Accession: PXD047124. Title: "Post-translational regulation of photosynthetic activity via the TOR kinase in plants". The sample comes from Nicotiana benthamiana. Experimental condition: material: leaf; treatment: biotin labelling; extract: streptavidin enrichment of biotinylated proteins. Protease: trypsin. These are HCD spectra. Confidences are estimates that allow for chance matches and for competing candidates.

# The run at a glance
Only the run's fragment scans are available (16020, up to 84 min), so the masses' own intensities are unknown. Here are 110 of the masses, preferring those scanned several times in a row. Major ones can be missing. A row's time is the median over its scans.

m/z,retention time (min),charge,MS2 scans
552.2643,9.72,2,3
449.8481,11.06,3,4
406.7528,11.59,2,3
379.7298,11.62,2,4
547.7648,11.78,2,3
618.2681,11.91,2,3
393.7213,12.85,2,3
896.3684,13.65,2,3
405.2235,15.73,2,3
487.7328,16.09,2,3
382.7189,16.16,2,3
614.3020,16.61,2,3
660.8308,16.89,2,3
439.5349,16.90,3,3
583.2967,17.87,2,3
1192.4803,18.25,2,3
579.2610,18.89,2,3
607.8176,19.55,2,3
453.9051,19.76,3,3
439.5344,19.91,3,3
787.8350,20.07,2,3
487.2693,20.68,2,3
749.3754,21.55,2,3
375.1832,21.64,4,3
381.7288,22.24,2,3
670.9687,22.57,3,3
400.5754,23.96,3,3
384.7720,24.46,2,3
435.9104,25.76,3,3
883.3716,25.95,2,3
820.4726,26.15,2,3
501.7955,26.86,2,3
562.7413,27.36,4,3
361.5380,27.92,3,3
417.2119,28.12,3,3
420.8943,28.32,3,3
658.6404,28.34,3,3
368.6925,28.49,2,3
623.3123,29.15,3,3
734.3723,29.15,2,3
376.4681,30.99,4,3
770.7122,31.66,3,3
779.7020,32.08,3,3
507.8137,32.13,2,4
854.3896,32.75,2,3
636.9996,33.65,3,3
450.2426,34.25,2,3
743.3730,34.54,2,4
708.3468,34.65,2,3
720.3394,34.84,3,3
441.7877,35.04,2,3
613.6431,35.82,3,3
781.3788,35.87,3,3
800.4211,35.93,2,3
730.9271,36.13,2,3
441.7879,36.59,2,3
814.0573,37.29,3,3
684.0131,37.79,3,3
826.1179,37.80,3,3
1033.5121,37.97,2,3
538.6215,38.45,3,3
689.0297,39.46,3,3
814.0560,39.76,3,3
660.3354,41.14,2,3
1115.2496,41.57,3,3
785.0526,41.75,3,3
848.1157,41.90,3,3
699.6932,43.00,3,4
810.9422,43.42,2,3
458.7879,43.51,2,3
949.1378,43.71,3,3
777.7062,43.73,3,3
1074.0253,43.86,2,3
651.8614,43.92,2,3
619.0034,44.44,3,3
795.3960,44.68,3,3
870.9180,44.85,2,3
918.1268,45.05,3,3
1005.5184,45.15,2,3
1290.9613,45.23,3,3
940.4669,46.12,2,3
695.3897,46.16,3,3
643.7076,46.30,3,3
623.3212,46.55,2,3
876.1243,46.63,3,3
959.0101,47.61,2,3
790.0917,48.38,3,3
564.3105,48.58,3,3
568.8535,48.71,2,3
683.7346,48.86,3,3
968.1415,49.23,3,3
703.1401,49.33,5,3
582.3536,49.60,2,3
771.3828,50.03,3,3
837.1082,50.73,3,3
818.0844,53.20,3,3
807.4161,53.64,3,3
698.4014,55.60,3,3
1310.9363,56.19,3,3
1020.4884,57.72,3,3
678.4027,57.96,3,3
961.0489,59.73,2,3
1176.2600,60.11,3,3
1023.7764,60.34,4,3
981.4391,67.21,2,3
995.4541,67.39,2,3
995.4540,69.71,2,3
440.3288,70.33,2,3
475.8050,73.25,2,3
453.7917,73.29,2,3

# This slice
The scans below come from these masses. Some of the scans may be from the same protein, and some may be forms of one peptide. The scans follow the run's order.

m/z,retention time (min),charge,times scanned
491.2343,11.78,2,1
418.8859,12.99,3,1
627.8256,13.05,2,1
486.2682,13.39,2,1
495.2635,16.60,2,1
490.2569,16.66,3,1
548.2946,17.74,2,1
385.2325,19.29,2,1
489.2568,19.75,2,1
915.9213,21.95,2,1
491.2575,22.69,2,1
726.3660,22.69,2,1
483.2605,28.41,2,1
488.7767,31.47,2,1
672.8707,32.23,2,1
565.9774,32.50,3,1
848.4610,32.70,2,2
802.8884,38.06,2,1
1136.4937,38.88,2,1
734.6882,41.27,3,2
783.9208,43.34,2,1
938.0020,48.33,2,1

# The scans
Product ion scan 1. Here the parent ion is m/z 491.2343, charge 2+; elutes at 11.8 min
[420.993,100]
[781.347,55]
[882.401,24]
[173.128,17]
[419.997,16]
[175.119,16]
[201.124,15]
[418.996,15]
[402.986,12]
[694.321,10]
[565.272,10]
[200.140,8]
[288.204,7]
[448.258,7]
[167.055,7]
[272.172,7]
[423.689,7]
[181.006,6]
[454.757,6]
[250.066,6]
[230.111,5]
Best candidate: VTSEENFR (confidence 95%)
From: Uncharacterized protein LOC104212414 (LOC104212414, A0A1U7VDP9, Nicotiana sylvestris)
Fragment ions: y6 at 781.347, y7 at 882.401, a2 at 173.128, y1 at 175.119, b2 at 201.124, y5 at 694.321, y4 at 565.272

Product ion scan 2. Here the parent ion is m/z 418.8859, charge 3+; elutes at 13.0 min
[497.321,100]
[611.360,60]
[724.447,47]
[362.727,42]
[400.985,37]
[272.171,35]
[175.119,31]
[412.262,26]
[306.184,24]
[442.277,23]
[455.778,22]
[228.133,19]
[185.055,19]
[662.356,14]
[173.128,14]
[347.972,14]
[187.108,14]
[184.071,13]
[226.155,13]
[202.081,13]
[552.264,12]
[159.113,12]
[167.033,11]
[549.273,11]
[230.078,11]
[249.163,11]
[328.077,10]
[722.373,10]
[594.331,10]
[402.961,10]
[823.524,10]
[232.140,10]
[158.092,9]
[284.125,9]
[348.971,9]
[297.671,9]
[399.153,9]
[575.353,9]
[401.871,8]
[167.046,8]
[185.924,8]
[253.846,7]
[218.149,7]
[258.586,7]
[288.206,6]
Best candidate: NDDSVINPKPR (confidence 99%)
From: Uncharacterized protein LOC104235495 (LOC104235495, A0A1U7XM61, Nicotiana sylvestris)
Fragment ions: y4 at 497.321, y5 at 611.360, y6 at 724.447, y6++ at 362.727, y2 at 272.171, y1 at 175.119, y7++ at 412.262, y5++ at 306.184, y8++ at 455.778, int. IN at 228.133, int. SV at 187.108, int. PK at 226.155, a2 at 202.081, int. SV-CO at 159.113, b2 at 230.078, y4++ at 249.163, b3-NH3 at 328.077, y5-NH3 at 594.331, y7 at 823.524, y1-NH3 at 158.092, y5-NH3++ at 297.671

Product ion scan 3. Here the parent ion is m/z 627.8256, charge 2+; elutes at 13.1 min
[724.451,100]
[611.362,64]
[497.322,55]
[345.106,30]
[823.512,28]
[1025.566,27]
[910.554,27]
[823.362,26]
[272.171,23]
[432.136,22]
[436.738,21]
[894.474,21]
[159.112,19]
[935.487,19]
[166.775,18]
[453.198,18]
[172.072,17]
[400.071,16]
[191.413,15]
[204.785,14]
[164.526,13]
Same neutral mass as scan 2, in a different charge state and at about the same time. The peaks in common include that scan's y2, y4, y5, y6 and y7.
Best candidate: NDDSVINPKPR (confidence 99%)
From: Uncharacterized protein LOC104235495 (LOC104235495, A0A1U7XM61, Nicotiana sylvestris)
Fragment ions: y6 at 724.451, y5 at 611.362, y4 at 497.322, b3 at 345.106, y7 at 823.512, y9 at 1025.566, y8 at 910.554, y2 at 272.171, b4 at 432.136

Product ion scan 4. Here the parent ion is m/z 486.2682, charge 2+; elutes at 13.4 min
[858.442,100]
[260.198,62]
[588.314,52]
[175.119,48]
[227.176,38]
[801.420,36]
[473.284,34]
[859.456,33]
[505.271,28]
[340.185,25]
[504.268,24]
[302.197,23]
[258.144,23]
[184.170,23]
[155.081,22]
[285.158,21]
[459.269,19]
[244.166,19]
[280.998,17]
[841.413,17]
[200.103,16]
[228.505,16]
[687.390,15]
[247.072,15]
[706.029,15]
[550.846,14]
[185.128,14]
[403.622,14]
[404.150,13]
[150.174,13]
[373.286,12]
Best candidate: IGNVDQAVR (confidence 99%)
From: ARF guanine-nucleotide exchange factor GNOM-like (LOC104236878, A0A1U7XAU6, Nicotiana sylvestris)
Fragment ions: y8 at 858.442, y5 at 588.314, y1 at 175.119, y7 at 801.420, y4 at 473.284, b3 at 285.158, y8-NH3 at 841.413, y6 at 687.390

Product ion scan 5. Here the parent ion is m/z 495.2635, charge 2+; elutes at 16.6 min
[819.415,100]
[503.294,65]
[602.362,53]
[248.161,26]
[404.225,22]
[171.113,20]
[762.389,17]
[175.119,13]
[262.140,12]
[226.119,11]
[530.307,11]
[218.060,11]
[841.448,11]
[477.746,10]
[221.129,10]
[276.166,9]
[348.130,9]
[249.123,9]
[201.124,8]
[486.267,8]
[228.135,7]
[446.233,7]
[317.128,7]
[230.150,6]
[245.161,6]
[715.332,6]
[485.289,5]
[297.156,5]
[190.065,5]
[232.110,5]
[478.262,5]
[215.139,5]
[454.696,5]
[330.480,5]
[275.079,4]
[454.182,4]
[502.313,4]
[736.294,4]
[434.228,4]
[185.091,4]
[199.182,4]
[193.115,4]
Best candidate: GLGC(cam)VVQTR (confidence 99%)
From: Uncharacterized protein LOC104235495 (LOC104235495, A0A1U7XM61, Nicotiana sylvestris)
Fragment ions: y7 at 819.415, y4 at 503.294, y5 at 602.362, y3 at 404.225, b2 at 171.113, y6 at 762.389, y1 at 175.119, int. GC(cam) at 218.060, y2 at 276.166, b3 at 228.135, int. GC(cam)V at 317.128, int. GC(cam)-CO at 190.065

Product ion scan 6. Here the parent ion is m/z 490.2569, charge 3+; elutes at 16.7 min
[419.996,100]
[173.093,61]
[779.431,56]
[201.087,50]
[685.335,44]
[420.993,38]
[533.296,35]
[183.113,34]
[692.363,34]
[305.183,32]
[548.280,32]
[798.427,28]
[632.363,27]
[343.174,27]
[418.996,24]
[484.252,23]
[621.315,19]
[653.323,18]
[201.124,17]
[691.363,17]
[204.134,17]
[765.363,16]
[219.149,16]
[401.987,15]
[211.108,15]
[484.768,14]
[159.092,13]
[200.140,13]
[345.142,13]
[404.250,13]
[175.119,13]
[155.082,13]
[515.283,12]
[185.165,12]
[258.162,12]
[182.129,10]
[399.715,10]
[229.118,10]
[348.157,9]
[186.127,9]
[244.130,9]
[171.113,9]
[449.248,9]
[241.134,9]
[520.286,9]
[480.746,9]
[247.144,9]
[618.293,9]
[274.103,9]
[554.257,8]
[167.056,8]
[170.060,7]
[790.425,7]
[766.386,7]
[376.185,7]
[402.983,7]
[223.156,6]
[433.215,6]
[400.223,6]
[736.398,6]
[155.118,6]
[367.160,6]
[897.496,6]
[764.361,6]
Best candidate: QVDSAAVLHNASTR (confidence 99%)
From: Delta-1-pyrroline-5-carboxylate synthase (LOC107797411, A0A1S4AGF4, Nicotiana tabacum)
Fragment ions: y6 at 685.335, y5 at 548.280, y7 at 798.427, y6++ at 343.174, p-H2O+++ at 484.252, y12++ at 621.315, b7-H2O at 653.323, b2-NH3 at 211.108, y9++ at 484.768, a2 at 200.140, int. DSAA at 345.142, y1 at 175.119, y7++ at 399.715, y8++ at 449.248, y10++ at 520.286, int. DSA at 274.103, b6-H2O at 554.257, y8 at 897.496

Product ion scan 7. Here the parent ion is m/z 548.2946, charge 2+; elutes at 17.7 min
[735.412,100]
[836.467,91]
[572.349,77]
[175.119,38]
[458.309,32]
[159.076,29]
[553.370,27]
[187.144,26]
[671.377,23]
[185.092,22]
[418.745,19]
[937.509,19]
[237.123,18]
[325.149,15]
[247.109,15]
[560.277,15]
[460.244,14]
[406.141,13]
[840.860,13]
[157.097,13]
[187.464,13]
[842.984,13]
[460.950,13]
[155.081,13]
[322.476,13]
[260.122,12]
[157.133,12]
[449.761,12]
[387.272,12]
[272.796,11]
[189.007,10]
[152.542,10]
Best candidate: TGTTYNAVLR (confidence 99%)
From: Probable inactive receptor kinase At1g27190 (LOC104211792, A0A1U7VBL7, Nicotiana sylvestris)
Fragment ions: y6 at 735.412, y7 at 836.467, y5 at 572.349, y1 at 175.119, y4 at 458.309, b2 at 159.076, y8 at 937.509, b3 at 260.122, y3 at 387.272

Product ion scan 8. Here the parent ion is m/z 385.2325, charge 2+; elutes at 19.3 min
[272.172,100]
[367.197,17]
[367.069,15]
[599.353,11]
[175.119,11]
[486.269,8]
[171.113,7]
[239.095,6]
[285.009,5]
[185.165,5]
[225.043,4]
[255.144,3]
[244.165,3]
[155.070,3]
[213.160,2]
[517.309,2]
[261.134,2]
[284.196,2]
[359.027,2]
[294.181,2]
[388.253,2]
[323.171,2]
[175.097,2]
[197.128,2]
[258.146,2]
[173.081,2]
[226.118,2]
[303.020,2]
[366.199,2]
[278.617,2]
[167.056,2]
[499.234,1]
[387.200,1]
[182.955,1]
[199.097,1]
Best candidate: GLIVDPR (confidence 99%)
From: Protein GDAP2 homolog (LOC104249825, A0A1U7YNF8, Nicotiana sylvestris)
Fragment ions: y2 at 272.172, y5 at 599.353, y1 at 175.119, y4 at 486.269, b2 at 171.113, int. IV-CO at 185.165, y2-NH3 at 255.144, int. IV at 213.160, b3 at 284.196, y3 at 387.200

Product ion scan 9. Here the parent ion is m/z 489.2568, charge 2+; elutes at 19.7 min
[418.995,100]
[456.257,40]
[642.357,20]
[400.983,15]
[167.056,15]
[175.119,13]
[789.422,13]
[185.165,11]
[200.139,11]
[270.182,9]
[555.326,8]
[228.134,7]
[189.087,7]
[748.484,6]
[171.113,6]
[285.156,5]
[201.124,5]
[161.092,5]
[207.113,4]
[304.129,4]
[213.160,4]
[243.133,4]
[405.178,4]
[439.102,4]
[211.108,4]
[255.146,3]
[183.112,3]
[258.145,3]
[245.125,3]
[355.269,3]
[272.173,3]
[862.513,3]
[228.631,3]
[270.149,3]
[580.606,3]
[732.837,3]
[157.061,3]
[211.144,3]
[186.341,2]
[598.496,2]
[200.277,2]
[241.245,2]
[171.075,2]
Best candidate: TSFSVPSPR (confidence 99%)
From: Uncharacterized protein LOC104235495 (LOC104235495, A0A1U7XM61, Nicotiana sylvestris)
Fragment ions: y4 at 456.257, y6 at 642.357, y1 at 175.119, y7 at 789.422, y5 at 555.326, b2 at 189.087, a2 at 161.092, b4-H2O at 405.178, y2-NH3 at 255.146, y2 at 272.173, y4++ at 228.631, b2-H2O at 171.075

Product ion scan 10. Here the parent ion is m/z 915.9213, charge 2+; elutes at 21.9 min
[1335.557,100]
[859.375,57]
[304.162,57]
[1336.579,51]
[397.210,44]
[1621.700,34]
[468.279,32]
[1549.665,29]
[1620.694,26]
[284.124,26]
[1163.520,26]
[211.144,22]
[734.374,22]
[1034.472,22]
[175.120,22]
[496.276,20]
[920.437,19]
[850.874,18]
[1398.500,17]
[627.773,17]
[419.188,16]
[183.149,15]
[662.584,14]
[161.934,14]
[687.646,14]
Best candidate: LPADVGDENGETTIDER (confidence 99%)
From: Protein GDAP2 homolog (LOC104249825, A0A1U7YNF8, Nicotiana sylvestris)
Fragment ions: y12 at 1335.557, y16++ at 859.375, y2 at 304.162, b4 at 397.210, y15 isotope at 1621.700, a5 at 468.279, y14 at 1549.665, y15 at 1620.694, int. PAD at 284.124, y10 at 1163.520, b2 at 211.144, y6 at 734.374, y9 at 1034.472, y1 at 175.120, b5 at 496.276, y8 at 920.437, y16-NH3++ at 850.874, y3 at 419.188, a2 at 183.149

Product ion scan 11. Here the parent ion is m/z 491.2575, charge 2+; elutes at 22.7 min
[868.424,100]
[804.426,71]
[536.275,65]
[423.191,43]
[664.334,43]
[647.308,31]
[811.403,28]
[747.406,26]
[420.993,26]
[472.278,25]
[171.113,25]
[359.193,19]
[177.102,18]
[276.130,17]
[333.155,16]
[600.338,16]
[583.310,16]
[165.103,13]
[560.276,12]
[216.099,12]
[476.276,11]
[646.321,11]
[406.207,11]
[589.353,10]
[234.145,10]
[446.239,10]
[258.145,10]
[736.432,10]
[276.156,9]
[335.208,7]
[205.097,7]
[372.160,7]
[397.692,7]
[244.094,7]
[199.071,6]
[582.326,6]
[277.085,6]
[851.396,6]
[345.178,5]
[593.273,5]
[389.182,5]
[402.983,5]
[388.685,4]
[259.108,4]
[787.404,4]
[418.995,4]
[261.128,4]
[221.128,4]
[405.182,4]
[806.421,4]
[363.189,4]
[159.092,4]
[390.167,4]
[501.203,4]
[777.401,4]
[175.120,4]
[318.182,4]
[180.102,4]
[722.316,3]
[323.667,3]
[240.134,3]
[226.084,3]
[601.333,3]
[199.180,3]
Best candidate: LGFQIM(ox)EK (confidence 99%)
From: Uncharacterized protein LOC104235495 (LOC104235495, A0A1U7XM61, Nicotiana sylvestris)
Fragment ions: y7 at 868.424, y7-CH4SO at 804.426, y4 at 536.275, y3 at 423.191, y5 at 664.334, y5-NH3 at 647.308, y6 at 811.403, y6-CH4SO at 747.406, y4-CH4SO at 472.278, b2 at 171.113, y3-CH4SO at 359.193, int. GF-CO at 177.102, int. GFQ at 333.155, y5-CH4SO at 600.338, y5-H2O at 646.321, y6++ at 406.207, b4 at 446.239, y2-H2O at 258.145, y2 at 276.156, int. GF at 205.097, int. IM(ox)E-H2O at 372.160, y6-NH3++ at 397.692, int. M(ox)E at 277.085, y7-NH3 at 851.396, int. IM(ox) at 261.128, y3-H2O at 405.182, int. IM(ox)E at 390.167, b3 at 318.182, y5-H2O++ at 323.667

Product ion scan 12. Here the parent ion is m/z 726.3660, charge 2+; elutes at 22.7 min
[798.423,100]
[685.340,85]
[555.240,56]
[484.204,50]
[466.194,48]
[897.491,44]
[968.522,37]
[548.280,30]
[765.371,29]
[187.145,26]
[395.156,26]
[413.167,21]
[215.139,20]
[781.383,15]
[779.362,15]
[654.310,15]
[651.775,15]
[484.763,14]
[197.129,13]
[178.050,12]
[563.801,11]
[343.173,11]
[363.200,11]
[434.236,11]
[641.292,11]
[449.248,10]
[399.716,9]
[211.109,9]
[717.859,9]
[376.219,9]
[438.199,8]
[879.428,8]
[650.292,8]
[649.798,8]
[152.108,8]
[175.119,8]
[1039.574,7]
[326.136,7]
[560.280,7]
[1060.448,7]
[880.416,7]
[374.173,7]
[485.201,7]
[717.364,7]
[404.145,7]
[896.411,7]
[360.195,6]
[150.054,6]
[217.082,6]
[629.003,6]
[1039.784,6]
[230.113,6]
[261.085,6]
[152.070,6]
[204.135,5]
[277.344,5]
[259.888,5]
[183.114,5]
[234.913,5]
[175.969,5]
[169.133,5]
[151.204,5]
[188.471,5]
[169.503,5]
Against scan 6, this peptide measures about 17.03 Da lighter. The peaks in common include that scan's y1, y5, y6, y7, y7++, y8, y8++ and y9++.
Best candidate: (pyro)-QVDSAAVLHNASTR (confidence 99%)
From: Delta-1-pyrroline-5-carboxylate synthase (LOC107797411, A0A1S4AGF4, Nicotiana tabacum)
Fragment ions: y7 at 798.423, y6 at 685.340, b6 at 555.240, b5 at 484.204, b5-H2O at 466.194, y8 at 897.491, y9 at 968.522, y5 at 548.280, b4-H2O at 395.156, b4 at 413.167, b7 at 654.310, y9++ at 484.763, y11++ at 563.801, y3 at 363.200, y4 at 434.236, y8++ at 449.248, y7++ at 399.716, b2 at 211.109, p-NH3++ at 717.859, y1 at 175.119, y10 at 1039.574, b3 at 326.136, p-H2O++ at 717.364, int. SAA at 230.113, a2 at 183.114

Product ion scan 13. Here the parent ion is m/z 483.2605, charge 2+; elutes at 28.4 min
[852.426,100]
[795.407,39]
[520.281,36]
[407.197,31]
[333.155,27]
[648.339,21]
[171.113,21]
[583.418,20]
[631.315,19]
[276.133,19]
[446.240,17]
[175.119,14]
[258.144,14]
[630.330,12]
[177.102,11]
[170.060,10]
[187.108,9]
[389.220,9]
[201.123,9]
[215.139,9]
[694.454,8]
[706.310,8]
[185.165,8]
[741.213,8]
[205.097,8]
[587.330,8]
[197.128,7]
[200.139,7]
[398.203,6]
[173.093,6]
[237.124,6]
Relative to scan 11, the neutral mass is about 15.99 Da lighter. Recurring here: scan 11's b2 and b4. Shifted by that mass, divided by the ion's charge: scan 11's y3 to 407.197, y4 to 520.281, y5 to 648.339, y6 to 795.407, y6++ to 398.203.
Best candidate: LGFQIMEK (confidence 99%)
From: Uncharacterized protein LOC104235495 (LOC104235495, A0A1U7XM61, Nicotiana sylvestris)
Fragment ions: y7 at 852.426, y6 at 795.407, y4 at 520.281, y3 at 407.197, int. GFQ at 333.155, y5 at 648.339, b2 at 171.113, y5-NH3 at 631.315, int. FQ at 276.133, b4 at 446.240, y2-H2O at 258.144, y5-H2O at 630.330, int. GF-CO at 177.102, int. FQI at 389.220, int. GF at 205.097, y6++ at 398.203

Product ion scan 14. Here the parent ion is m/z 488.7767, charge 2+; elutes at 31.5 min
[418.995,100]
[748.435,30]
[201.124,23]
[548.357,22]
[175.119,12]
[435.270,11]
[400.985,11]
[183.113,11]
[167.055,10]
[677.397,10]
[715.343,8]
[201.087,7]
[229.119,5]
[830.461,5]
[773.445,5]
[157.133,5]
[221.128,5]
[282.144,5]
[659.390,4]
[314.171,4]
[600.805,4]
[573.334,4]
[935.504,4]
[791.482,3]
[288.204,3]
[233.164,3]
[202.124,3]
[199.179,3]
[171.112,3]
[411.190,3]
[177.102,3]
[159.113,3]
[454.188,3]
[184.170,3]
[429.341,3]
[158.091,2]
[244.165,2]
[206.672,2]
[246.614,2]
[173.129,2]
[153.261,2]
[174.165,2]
Best candidate: EVAELFLR (confidence 50%); or EVAEIFLR (confidence 50%)
The I/L forms fit the peaks equally well.
From: Delta-1-pyrroline-5-carboxylate synthase (LOC107797411, A0A1S4AGF4, Nicotiana tabacum)
Fragment ions under the best match: y6 at 748.435, a2 at 201.124, y4 at 548.357, y1 at 175.119, y3 at 435.270, y5 at 677.397, b2 at 229.119, b3-H2O at 282.144, y5-H2O at 659.390, int. AEL at 314.171, y2 at 288.204, a2 isotope at 202.124, b4-H2O at 411.190, y1-NH3 at 158.091

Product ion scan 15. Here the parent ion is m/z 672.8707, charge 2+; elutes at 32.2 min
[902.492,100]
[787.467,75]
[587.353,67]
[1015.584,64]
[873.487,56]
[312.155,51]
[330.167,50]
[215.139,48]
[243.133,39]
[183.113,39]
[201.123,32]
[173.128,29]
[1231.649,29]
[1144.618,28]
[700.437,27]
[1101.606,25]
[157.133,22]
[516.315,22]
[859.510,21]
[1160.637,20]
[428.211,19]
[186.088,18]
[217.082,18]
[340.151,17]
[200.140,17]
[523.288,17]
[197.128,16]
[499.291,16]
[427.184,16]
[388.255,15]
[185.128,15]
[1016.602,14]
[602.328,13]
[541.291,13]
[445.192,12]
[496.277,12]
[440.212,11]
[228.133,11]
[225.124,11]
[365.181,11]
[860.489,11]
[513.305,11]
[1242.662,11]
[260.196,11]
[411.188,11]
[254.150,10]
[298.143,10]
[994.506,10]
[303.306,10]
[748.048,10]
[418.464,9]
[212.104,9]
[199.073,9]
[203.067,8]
Best candidate: LSELDSIAQQIK (confidence 99%)
From: Uncharacterized protein LOC104235495 (LOC104235495, A0A1U7XM61, Nicotiana sylvestris)
Fragment ions: y8 at 902.492, y7 at 787.467, y5 at 587.353, y9 at 1015.584, b3-H2O at 312.155, b3 at 330.167, int. EL-CO at 215.139, int. EL at 243.133, b2-H2O at 183.113, b2 at 201.123, a2 at 173.128, y11 at 1231.649, y10 at 1144.618, y6 at 700.437, int. IA-CO at 157.133, y4 at 516.315, int. SE at 217.082, y4-NH3 at 499.291, y3 at 388.255, int. IA at 185.128, int. SELD at 445.192, int. EL-H2O at 225.124, y2 at 260.196, int. SE-H2O at 199.073, int. DS at 203.067

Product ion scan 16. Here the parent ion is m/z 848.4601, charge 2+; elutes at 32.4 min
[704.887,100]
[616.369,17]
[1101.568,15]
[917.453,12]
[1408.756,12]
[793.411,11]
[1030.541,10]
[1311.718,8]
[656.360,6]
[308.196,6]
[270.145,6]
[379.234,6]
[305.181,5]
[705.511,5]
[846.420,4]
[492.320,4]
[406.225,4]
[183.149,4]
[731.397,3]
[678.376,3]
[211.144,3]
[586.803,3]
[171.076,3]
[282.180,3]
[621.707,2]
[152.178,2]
Best candidate: TSVPPIAIADDPITSAK (confidence 99%)
From: Uncharacterized protein LOC104235495 (LOC104235495, A0A1U7XM61, Nicotiana sylvestris)
Fragment ions: y14++ at 704.887, y6 at 616.369, y11 at 1101.568, y9 at 917.453, y14 at 1408.756, y10 at 1030.541, y13 at 1311.718, y13++ at 656.360, int. PPI at 308.196, b3-H2O at 270.145, int. PPIA at 379.234, y3 at 305.181, y8 at 846.420, int. PPIAI at 492.320, y4 at 406.225, int. PI-CO at 183.149, y7 at 731.397, int. PI at 211.144, b2-H2O at 171.076, int. PIA at 282.180

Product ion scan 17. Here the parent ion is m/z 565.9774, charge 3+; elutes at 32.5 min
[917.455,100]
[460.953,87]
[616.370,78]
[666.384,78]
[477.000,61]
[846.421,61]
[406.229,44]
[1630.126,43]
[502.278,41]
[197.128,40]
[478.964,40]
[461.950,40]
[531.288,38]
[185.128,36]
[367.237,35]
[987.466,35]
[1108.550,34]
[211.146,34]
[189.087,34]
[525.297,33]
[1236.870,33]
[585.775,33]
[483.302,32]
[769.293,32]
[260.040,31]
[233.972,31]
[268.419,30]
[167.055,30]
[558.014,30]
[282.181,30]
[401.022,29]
Same neutral mass as scan 16, in a different charge state and at about the same time. The peaks in common include scan 16's y4, y6, y8 and y9.
Best candidate: TSVPPIAIADDPITSAK (confidence 90%)
From: Uncharacterized protein LOC104235495 (LOC104235495, A0A1U7XM61, Nicotiana sylvestris)
Fragment ions: y9 at 917.455, y6 at 616.370, b7 at 666.384, y8 at 846.421, y4 at 406.229, b2 at 189.087, int. PIA at 282.181

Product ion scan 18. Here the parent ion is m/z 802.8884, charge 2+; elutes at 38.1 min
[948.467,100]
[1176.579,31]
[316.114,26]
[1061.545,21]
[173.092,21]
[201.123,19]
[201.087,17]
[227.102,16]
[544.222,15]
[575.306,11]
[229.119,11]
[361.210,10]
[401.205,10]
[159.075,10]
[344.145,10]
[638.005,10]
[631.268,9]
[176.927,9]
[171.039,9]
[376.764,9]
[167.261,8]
Best candidate: AEDLDLPEFDVVDK (confidence 99%)
From: Uncharacterized protein LOC104235495 (LOC104235495, A0A1U7XM61, Nicotiana sylvestris)
Fragment ions: y8 at 948.467, y10 at 1176.579, b3 at 316.114, y9 at 1061.545, a2 at 173.092, int. DL-CO at 201.123, b2 at 201.087, int. PE at 227.102, b5 at 544.222, y5 at 575.306, int. DL at 229.119, y3 at 361.210, int. DLD at 344.145

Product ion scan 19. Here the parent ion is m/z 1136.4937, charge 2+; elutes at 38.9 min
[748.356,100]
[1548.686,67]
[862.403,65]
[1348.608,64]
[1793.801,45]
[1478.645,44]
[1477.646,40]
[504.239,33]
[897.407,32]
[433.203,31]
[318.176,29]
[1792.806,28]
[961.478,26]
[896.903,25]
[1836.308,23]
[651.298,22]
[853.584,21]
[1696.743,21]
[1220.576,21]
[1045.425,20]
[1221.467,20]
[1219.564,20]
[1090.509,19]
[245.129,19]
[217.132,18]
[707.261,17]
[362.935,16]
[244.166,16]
Best candidate: YDSNPFAEEEEVNPFADGGGK (confidence 90%)
From: Secretory carrier-associated membrane protein (LOC104226035, A0A1U7W892, Nicotiana sylvestris)
Fragment ions: y8 at 748.356, y15 at 1548.686, y9 at 862.403, y13 at 1348.608, y17 isotope at 1793.801, y14 isotope at 1478.645, y14 at 1477.646, y6 at 504.239, y17++ isotope at 897.407, y5 at 433.203, y4 at 318.176, y17 at 1792.806, y10 at 961.478, y17++ at 896.903, y7 at 651.298, y12 isotope at 1220.576, y12 at 1219.564, y11 at 1090.509, int. PF at 245.129, int. PF-CO at 217.132, b6-NH3 at 707.261

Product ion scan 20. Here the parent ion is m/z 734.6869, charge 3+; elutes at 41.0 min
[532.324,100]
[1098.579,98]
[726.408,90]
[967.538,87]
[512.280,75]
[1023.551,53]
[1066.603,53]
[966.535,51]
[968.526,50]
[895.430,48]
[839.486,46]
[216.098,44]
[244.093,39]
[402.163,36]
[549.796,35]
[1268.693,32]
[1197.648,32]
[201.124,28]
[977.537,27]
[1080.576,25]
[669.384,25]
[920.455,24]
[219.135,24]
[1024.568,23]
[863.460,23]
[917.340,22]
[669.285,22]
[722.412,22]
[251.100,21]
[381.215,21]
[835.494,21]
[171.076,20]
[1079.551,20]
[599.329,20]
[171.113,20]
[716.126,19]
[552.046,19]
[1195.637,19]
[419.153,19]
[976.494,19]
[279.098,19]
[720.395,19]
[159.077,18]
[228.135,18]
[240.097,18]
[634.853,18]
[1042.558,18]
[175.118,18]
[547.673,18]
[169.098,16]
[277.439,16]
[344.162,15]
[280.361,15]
Best candidate: AGSM(ox)DNGDGIAVGW(ox)LGHPIFR (confidence 75%)
From: Photosystem II CP47 reaction center protein (psbB, Q3C1K3, Nicotiana sylvestris), if the peptide is right
Fragment ions: y4 at 532.324, y9 at 1098.579, y6 at 726.408, y7 at 839.486, b3 at 216.098, y9++ at 549.796, y11 at 1268.693, y10 at 1197.648, y5 at 669.384, y17++ at 920.455, b10-NH3 at 917.340, y10++ at 599.329, int. AVG at 228.135, y11++ at 634.853, y1 at 175.118

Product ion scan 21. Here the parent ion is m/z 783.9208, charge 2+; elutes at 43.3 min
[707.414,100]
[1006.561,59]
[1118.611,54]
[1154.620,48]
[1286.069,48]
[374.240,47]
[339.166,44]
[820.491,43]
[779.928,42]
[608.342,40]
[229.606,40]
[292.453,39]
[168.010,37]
Best candidate: LTAM(ox)QWLVAYGLGK (confidence 90%)
From: Uncharacterized protein LOC104235495 (LOC104235495, A0A1U7XM61, Nicotiana sylvestris)
Fragment ions: y7 at 707.414, y9 at 1006.561, y4 at 374.240, y8 at 820.491, y6 at 608.342

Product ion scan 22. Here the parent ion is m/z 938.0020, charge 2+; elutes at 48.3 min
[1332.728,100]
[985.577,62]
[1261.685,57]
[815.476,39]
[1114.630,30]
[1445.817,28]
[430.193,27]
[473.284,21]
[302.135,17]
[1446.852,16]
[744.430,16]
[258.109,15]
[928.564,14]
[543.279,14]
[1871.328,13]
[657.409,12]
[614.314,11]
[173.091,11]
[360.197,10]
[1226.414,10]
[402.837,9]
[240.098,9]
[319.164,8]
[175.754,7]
Best candidate: TAEQIAFEGIASAIIQGR (confidence 99%)
From: Uncharacterized protein LOC104235495 (LOC104235495, A0A1U7XM61, Nicotiana sylvestris)
Fragment ions: y13 at 1332.728, y10 at 985.577, y12 at 1261.685, y8 at 815.476, y11 at 1114.630, y14 at 1445.817, b4 at 430.193, y4 at 473.284, b3 at 302.135, y7 at 744.430, int. EQ at 258.109, y9 at 928.564, b5 at 543.279, y6 at 657.409, b6 at 614.314, b2 at 173.091, y3 at 360.197, int. EQ-H2O at 240.098

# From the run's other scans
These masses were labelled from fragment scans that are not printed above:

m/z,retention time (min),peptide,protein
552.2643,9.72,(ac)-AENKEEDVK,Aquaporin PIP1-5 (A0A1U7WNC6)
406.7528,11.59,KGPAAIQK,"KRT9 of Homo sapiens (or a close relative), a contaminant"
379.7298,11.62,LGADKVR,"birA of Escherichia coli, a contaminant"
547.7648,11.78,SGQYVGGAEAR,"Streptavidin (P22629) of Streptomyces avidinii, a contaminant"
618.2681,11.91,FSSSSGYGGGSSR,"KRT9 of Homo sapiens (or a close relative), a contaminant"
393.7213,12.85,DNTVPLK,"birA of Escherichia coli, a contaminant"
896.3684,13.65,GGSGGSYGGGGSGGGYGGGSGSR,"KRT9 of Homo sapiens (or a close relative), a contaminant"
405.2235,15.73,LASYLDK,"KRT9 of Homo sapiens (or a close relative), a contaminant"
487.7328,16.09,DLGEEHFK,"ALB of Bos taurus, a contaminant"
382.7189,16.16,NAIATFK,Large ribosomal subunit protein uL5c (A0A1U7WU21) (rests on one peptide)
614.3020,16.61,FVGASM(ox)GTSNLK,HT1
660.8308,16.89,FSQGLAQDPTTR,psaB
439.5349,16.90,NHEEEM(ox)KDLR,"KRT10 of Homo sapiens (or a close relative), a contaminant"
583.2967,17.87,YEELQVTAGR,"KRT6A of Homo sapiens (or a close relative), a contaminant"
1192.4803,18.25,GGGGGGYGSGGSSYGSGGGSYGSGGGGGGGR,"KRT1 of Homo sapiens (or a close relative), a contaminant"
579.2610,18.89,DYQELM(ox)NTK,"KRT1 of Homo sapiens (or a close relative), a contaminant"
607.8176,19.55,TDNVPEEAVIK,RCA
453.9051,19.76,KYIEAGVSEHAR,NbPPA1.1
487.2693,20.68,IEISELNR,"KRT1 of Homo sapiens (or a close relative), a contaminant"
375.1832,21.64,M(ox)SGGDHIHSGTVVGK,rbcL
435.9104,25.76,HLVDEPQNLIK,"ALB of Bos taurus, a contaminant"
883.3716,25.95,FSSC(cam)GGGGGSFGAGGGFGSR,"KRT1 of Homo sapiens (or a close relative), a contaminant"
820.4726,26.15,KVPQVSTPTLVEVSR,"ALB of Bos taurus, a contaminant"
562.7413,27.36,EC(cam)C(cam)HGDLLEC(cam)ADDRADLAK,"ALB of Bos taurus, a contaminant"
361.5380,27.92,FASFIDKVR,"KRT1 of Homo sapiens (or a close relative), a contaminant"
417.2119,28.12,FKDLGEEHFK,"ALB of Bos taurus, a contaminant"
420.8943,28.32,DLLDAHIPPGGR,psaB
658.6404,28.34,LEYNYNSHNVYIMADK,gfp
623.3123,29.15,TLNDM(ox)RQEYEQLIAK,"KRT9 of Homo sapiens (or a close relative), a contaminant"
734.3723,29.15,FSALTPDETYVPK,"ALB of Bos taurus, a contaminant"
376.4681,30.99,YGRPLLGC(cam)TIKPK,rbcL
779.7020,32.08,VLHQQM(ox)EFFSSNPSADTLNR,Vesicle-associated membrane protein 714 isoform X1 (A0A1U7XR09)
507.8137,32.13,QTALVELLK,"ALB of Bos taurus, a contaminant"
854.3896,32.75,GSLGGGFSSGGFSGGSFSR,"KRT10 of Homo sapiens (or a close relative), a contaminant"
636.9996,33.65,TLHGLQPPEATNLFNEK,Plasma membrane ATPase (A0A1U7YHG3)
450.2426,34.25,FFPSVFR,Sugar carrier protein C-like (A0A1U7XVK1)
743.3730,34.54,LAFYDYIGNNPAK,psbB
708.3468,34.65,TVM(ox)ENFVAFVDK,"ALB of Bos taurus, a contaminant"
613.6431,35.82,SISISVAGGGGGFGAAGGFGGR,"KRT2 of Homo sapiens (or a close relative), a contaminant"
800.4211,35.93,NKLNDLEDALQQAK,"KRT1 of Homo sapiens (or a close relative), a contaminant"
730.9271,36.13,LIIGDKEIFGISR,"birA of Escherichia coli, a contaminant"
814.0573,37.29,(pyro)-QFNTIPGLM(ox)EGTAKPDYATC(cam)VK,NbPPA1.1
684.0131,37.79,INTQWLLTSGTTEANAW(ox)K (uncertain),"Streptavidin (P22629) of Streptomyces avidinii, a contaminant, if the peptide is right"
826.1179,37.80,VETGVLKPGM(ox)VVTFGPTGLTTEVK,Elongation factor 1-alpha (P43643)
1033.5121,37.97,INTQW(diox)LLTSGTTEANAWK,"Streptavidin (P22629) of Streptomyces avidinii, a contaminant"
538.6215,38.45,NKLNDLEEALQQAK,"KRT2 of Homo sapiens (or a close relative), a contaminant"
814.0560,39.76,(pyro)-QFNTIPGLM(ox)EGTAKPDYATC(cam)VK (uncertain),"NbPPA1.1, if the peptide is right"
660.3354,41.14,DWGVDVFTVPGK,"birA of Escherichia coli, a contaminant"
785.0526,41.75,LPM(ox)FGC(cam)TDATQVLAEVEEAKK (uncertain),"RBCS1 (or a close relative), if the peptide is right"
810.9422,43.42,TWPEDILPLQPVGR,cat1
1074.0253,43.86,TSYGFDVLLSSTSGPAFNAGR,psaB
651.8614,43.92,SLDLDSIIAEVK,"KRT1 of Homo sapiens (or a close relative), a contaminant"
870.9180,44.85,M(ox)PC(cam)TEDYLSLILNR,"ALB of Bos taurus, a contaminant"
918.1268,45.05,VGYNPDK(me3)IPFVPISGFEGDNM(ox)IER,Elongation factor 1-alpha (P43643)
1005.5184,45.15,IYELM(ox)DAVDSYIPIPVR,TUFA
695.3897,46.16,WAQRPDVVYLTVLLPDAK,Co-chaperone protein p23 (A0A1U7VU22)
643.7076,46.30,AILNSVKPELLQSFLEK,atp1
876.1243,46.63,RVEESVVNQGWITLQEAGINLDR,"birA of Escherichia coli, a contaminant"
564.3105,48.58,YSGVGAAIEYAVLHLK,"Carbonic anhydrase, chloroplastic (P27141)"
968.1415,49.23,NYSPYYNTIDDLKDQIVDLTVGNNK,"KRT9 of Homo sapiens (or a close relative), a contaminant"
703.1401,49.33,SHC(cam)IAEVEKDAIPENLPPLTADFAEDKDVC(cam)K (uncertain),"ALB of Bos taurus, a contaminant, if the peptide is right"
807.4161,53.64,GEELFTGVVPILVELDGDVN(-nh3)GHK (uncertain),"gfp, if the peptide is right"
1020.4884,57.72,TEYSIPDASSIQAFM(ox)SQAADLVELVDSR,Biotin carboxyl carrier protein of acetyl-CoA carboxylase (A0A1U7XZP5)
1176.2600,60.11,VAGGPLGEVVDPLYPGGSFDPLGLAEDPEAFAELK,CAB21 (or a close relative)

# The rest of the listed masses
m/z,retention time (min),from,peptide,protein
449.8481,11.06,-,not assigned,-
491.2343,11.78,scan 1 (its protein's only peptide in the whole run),VTSEENFR,Uncharacterized protein LOC104212414 (A0A1U7VDP9) (rests on one peptide)
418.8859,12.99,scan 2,NDDSVINPKPR,Uncharacterized protein LOC104235495 (A0A1U7XM61)
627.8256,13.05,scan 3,NDDSVINPKPR,Uncharacterized protein LOC104235495 (A0A1U7XM61)
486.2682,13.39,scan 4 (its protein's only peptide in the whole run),IGNVDQAVR,ARF guanine-nucleotide exchange factor GNOM-like (A0A1U7XAU6) (rests on one peptide)
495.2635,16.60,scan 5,GLGC(cam)VVQTR,Uncharacterized protein LOC104235495 (A0A1U7XM61)
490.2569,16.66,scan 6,QVDSAAVLHNASTR,Delta-1-pyrroline-5-carboxylate synthase (A0A1S4AGF4)
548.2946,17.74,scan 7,TGTTYNAVLR,Probable inactive receptor kinase At1g27190 (A0A1U7VBL7)
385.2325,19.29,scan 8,GLIVDPR,Protein GDAP2 homolog (A0A1U7YNF8)
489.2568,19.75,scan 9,TSFSVPSPR,Uncharacterized protein LOC104235495 (A0A1U7XM61)
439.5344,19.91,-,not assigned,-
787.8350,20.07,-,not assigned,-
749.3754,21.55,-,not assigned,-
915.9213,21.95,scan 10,LPADVGDENGETTIDER,Protein GDAP2 homolog (A0A1U7YNF8)
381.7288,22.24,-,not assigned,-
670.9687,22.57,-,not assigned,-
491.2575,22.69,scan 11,LGFQIM(ox)EK,Uncharacterized protein LOC104235495 (A0A1U7XM61)
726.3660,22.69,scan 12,(pyro)-QVDSAAVLHNASTR,Delta-1-pyrroline-5-carboxylate synthase (A0A1S4AGF4)
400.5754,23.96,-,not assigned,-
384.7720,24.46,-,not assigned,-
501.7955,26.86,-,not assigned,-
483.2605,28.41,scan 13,LGFQIMEK,Uncharacterized protein LOC104235495 (A0A1U7XM61)
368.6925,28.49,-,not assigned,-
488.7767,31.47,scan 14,EVAELFLR (I or L uncertain),Delta-1-pyrroline-5-carboxylate synthase (A0A1S4AGF4)
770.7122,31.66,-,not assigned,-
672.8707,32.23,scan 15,LSELDSIAQQIK,Uncharacterized protein LOC104235495 (A0A1U7XM61)
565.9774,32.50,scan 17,TSVPPIAIADDPITSAK,Uncharacterized protein LOC104235495 (A0A1U7XM61)
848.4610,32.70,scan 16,TSVPPIAIADDPITSAK,Uncharacterized protein LOC104235495 (A0A1U7XM61)
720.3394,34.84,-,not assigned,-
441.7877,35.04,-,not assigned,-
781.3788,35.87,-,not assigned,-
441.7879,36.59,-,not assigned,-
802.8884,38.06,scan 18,AEDLDLPEFDVVDK,Uncharacterized protein LOC104235495 (A0A1U7XM61)
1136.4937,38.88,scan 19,YDSNPFAEEEEVNPFADGGGK,Secretory carrier-associated membrane protein (A0A1U7W892)
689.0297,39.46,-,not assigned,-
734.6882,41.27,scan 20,AGSM(ox)DNGDGIAVGW(ox)LGHPIFR (uncertain),"psbB, if the peptide is right"
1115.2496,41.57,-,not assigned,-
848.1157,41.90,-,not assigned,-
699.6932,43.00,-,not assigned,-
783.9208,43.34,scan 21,LTAM(ox)QWLVAYGLGK,Uncharacterized protein LOC104235495 (A0A1U7XM61)
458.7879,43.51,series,"probably an ethoxylated polymer, in a series 44.026 Da apart in neutral mass",-
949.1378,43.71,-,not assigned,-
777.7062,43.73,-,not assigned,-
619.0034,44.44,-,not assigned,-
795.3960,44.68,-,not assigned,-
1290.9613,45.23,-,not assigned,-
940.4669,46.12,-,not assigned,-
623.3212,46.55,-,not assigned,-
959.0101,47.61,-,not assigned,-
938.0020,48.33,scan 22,TAEQIAFEGIASAIIQGR,Uncharacterized protein LOC104235495 (A0A1U7XM61)
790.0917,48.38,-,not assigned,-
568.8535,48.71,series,"probably an ethoxylated polymer, in a series 44.026 Da apart in neutral mass",-
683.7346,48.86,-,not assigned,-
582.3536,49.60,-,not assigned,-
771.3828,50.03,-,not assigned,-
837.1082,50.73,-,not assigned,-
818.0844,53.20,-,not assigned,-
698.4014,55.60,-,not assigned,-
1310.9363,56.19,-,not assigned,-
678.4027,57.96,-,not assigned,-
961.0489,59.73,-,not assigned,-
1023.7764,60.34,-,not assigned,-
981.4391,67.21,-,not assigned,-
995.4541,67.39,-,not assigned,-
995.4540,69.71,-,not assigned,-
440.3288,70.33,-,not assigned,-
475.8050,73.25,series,"probably an ethoxylated polymer, in a series 44.026 Da apart in neutral mass",-
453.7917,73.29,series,"probably an ethoxylated polymer, in a series 44.026 Da apart in neutral mass",-

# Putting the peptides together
- Scans 2, 3, 5, 9, 11, 13, 15, 16, 17, 18, 21 and 22: 9 peptides of Uncharacterized protein LOC104235495 (LOC104235495, A0A1U7XM61, Nicotiana sylvestris). These scans cover residues 100-127, 337-344, 378-386, 426-439, 499-510, 592-600, 674-691 and 876-889 of its 931 residues.
- Scans 6, 12 and 14: 2 peptides of Delta-1-pyrroline-5-carboxylate synthase (LOC107797411, A0A1S4AGF4, Nicotiana tabacum). These scans cover residues 638-659 of its 721 residues.
- Scans 8 and 10: 2 peptides of Protein GDAP2 homolog (LOC104249825, A0A1U7YNF8, Nicotiana sylvestris). These scans cover residues 261-277 and 542-548 of its 556 residues.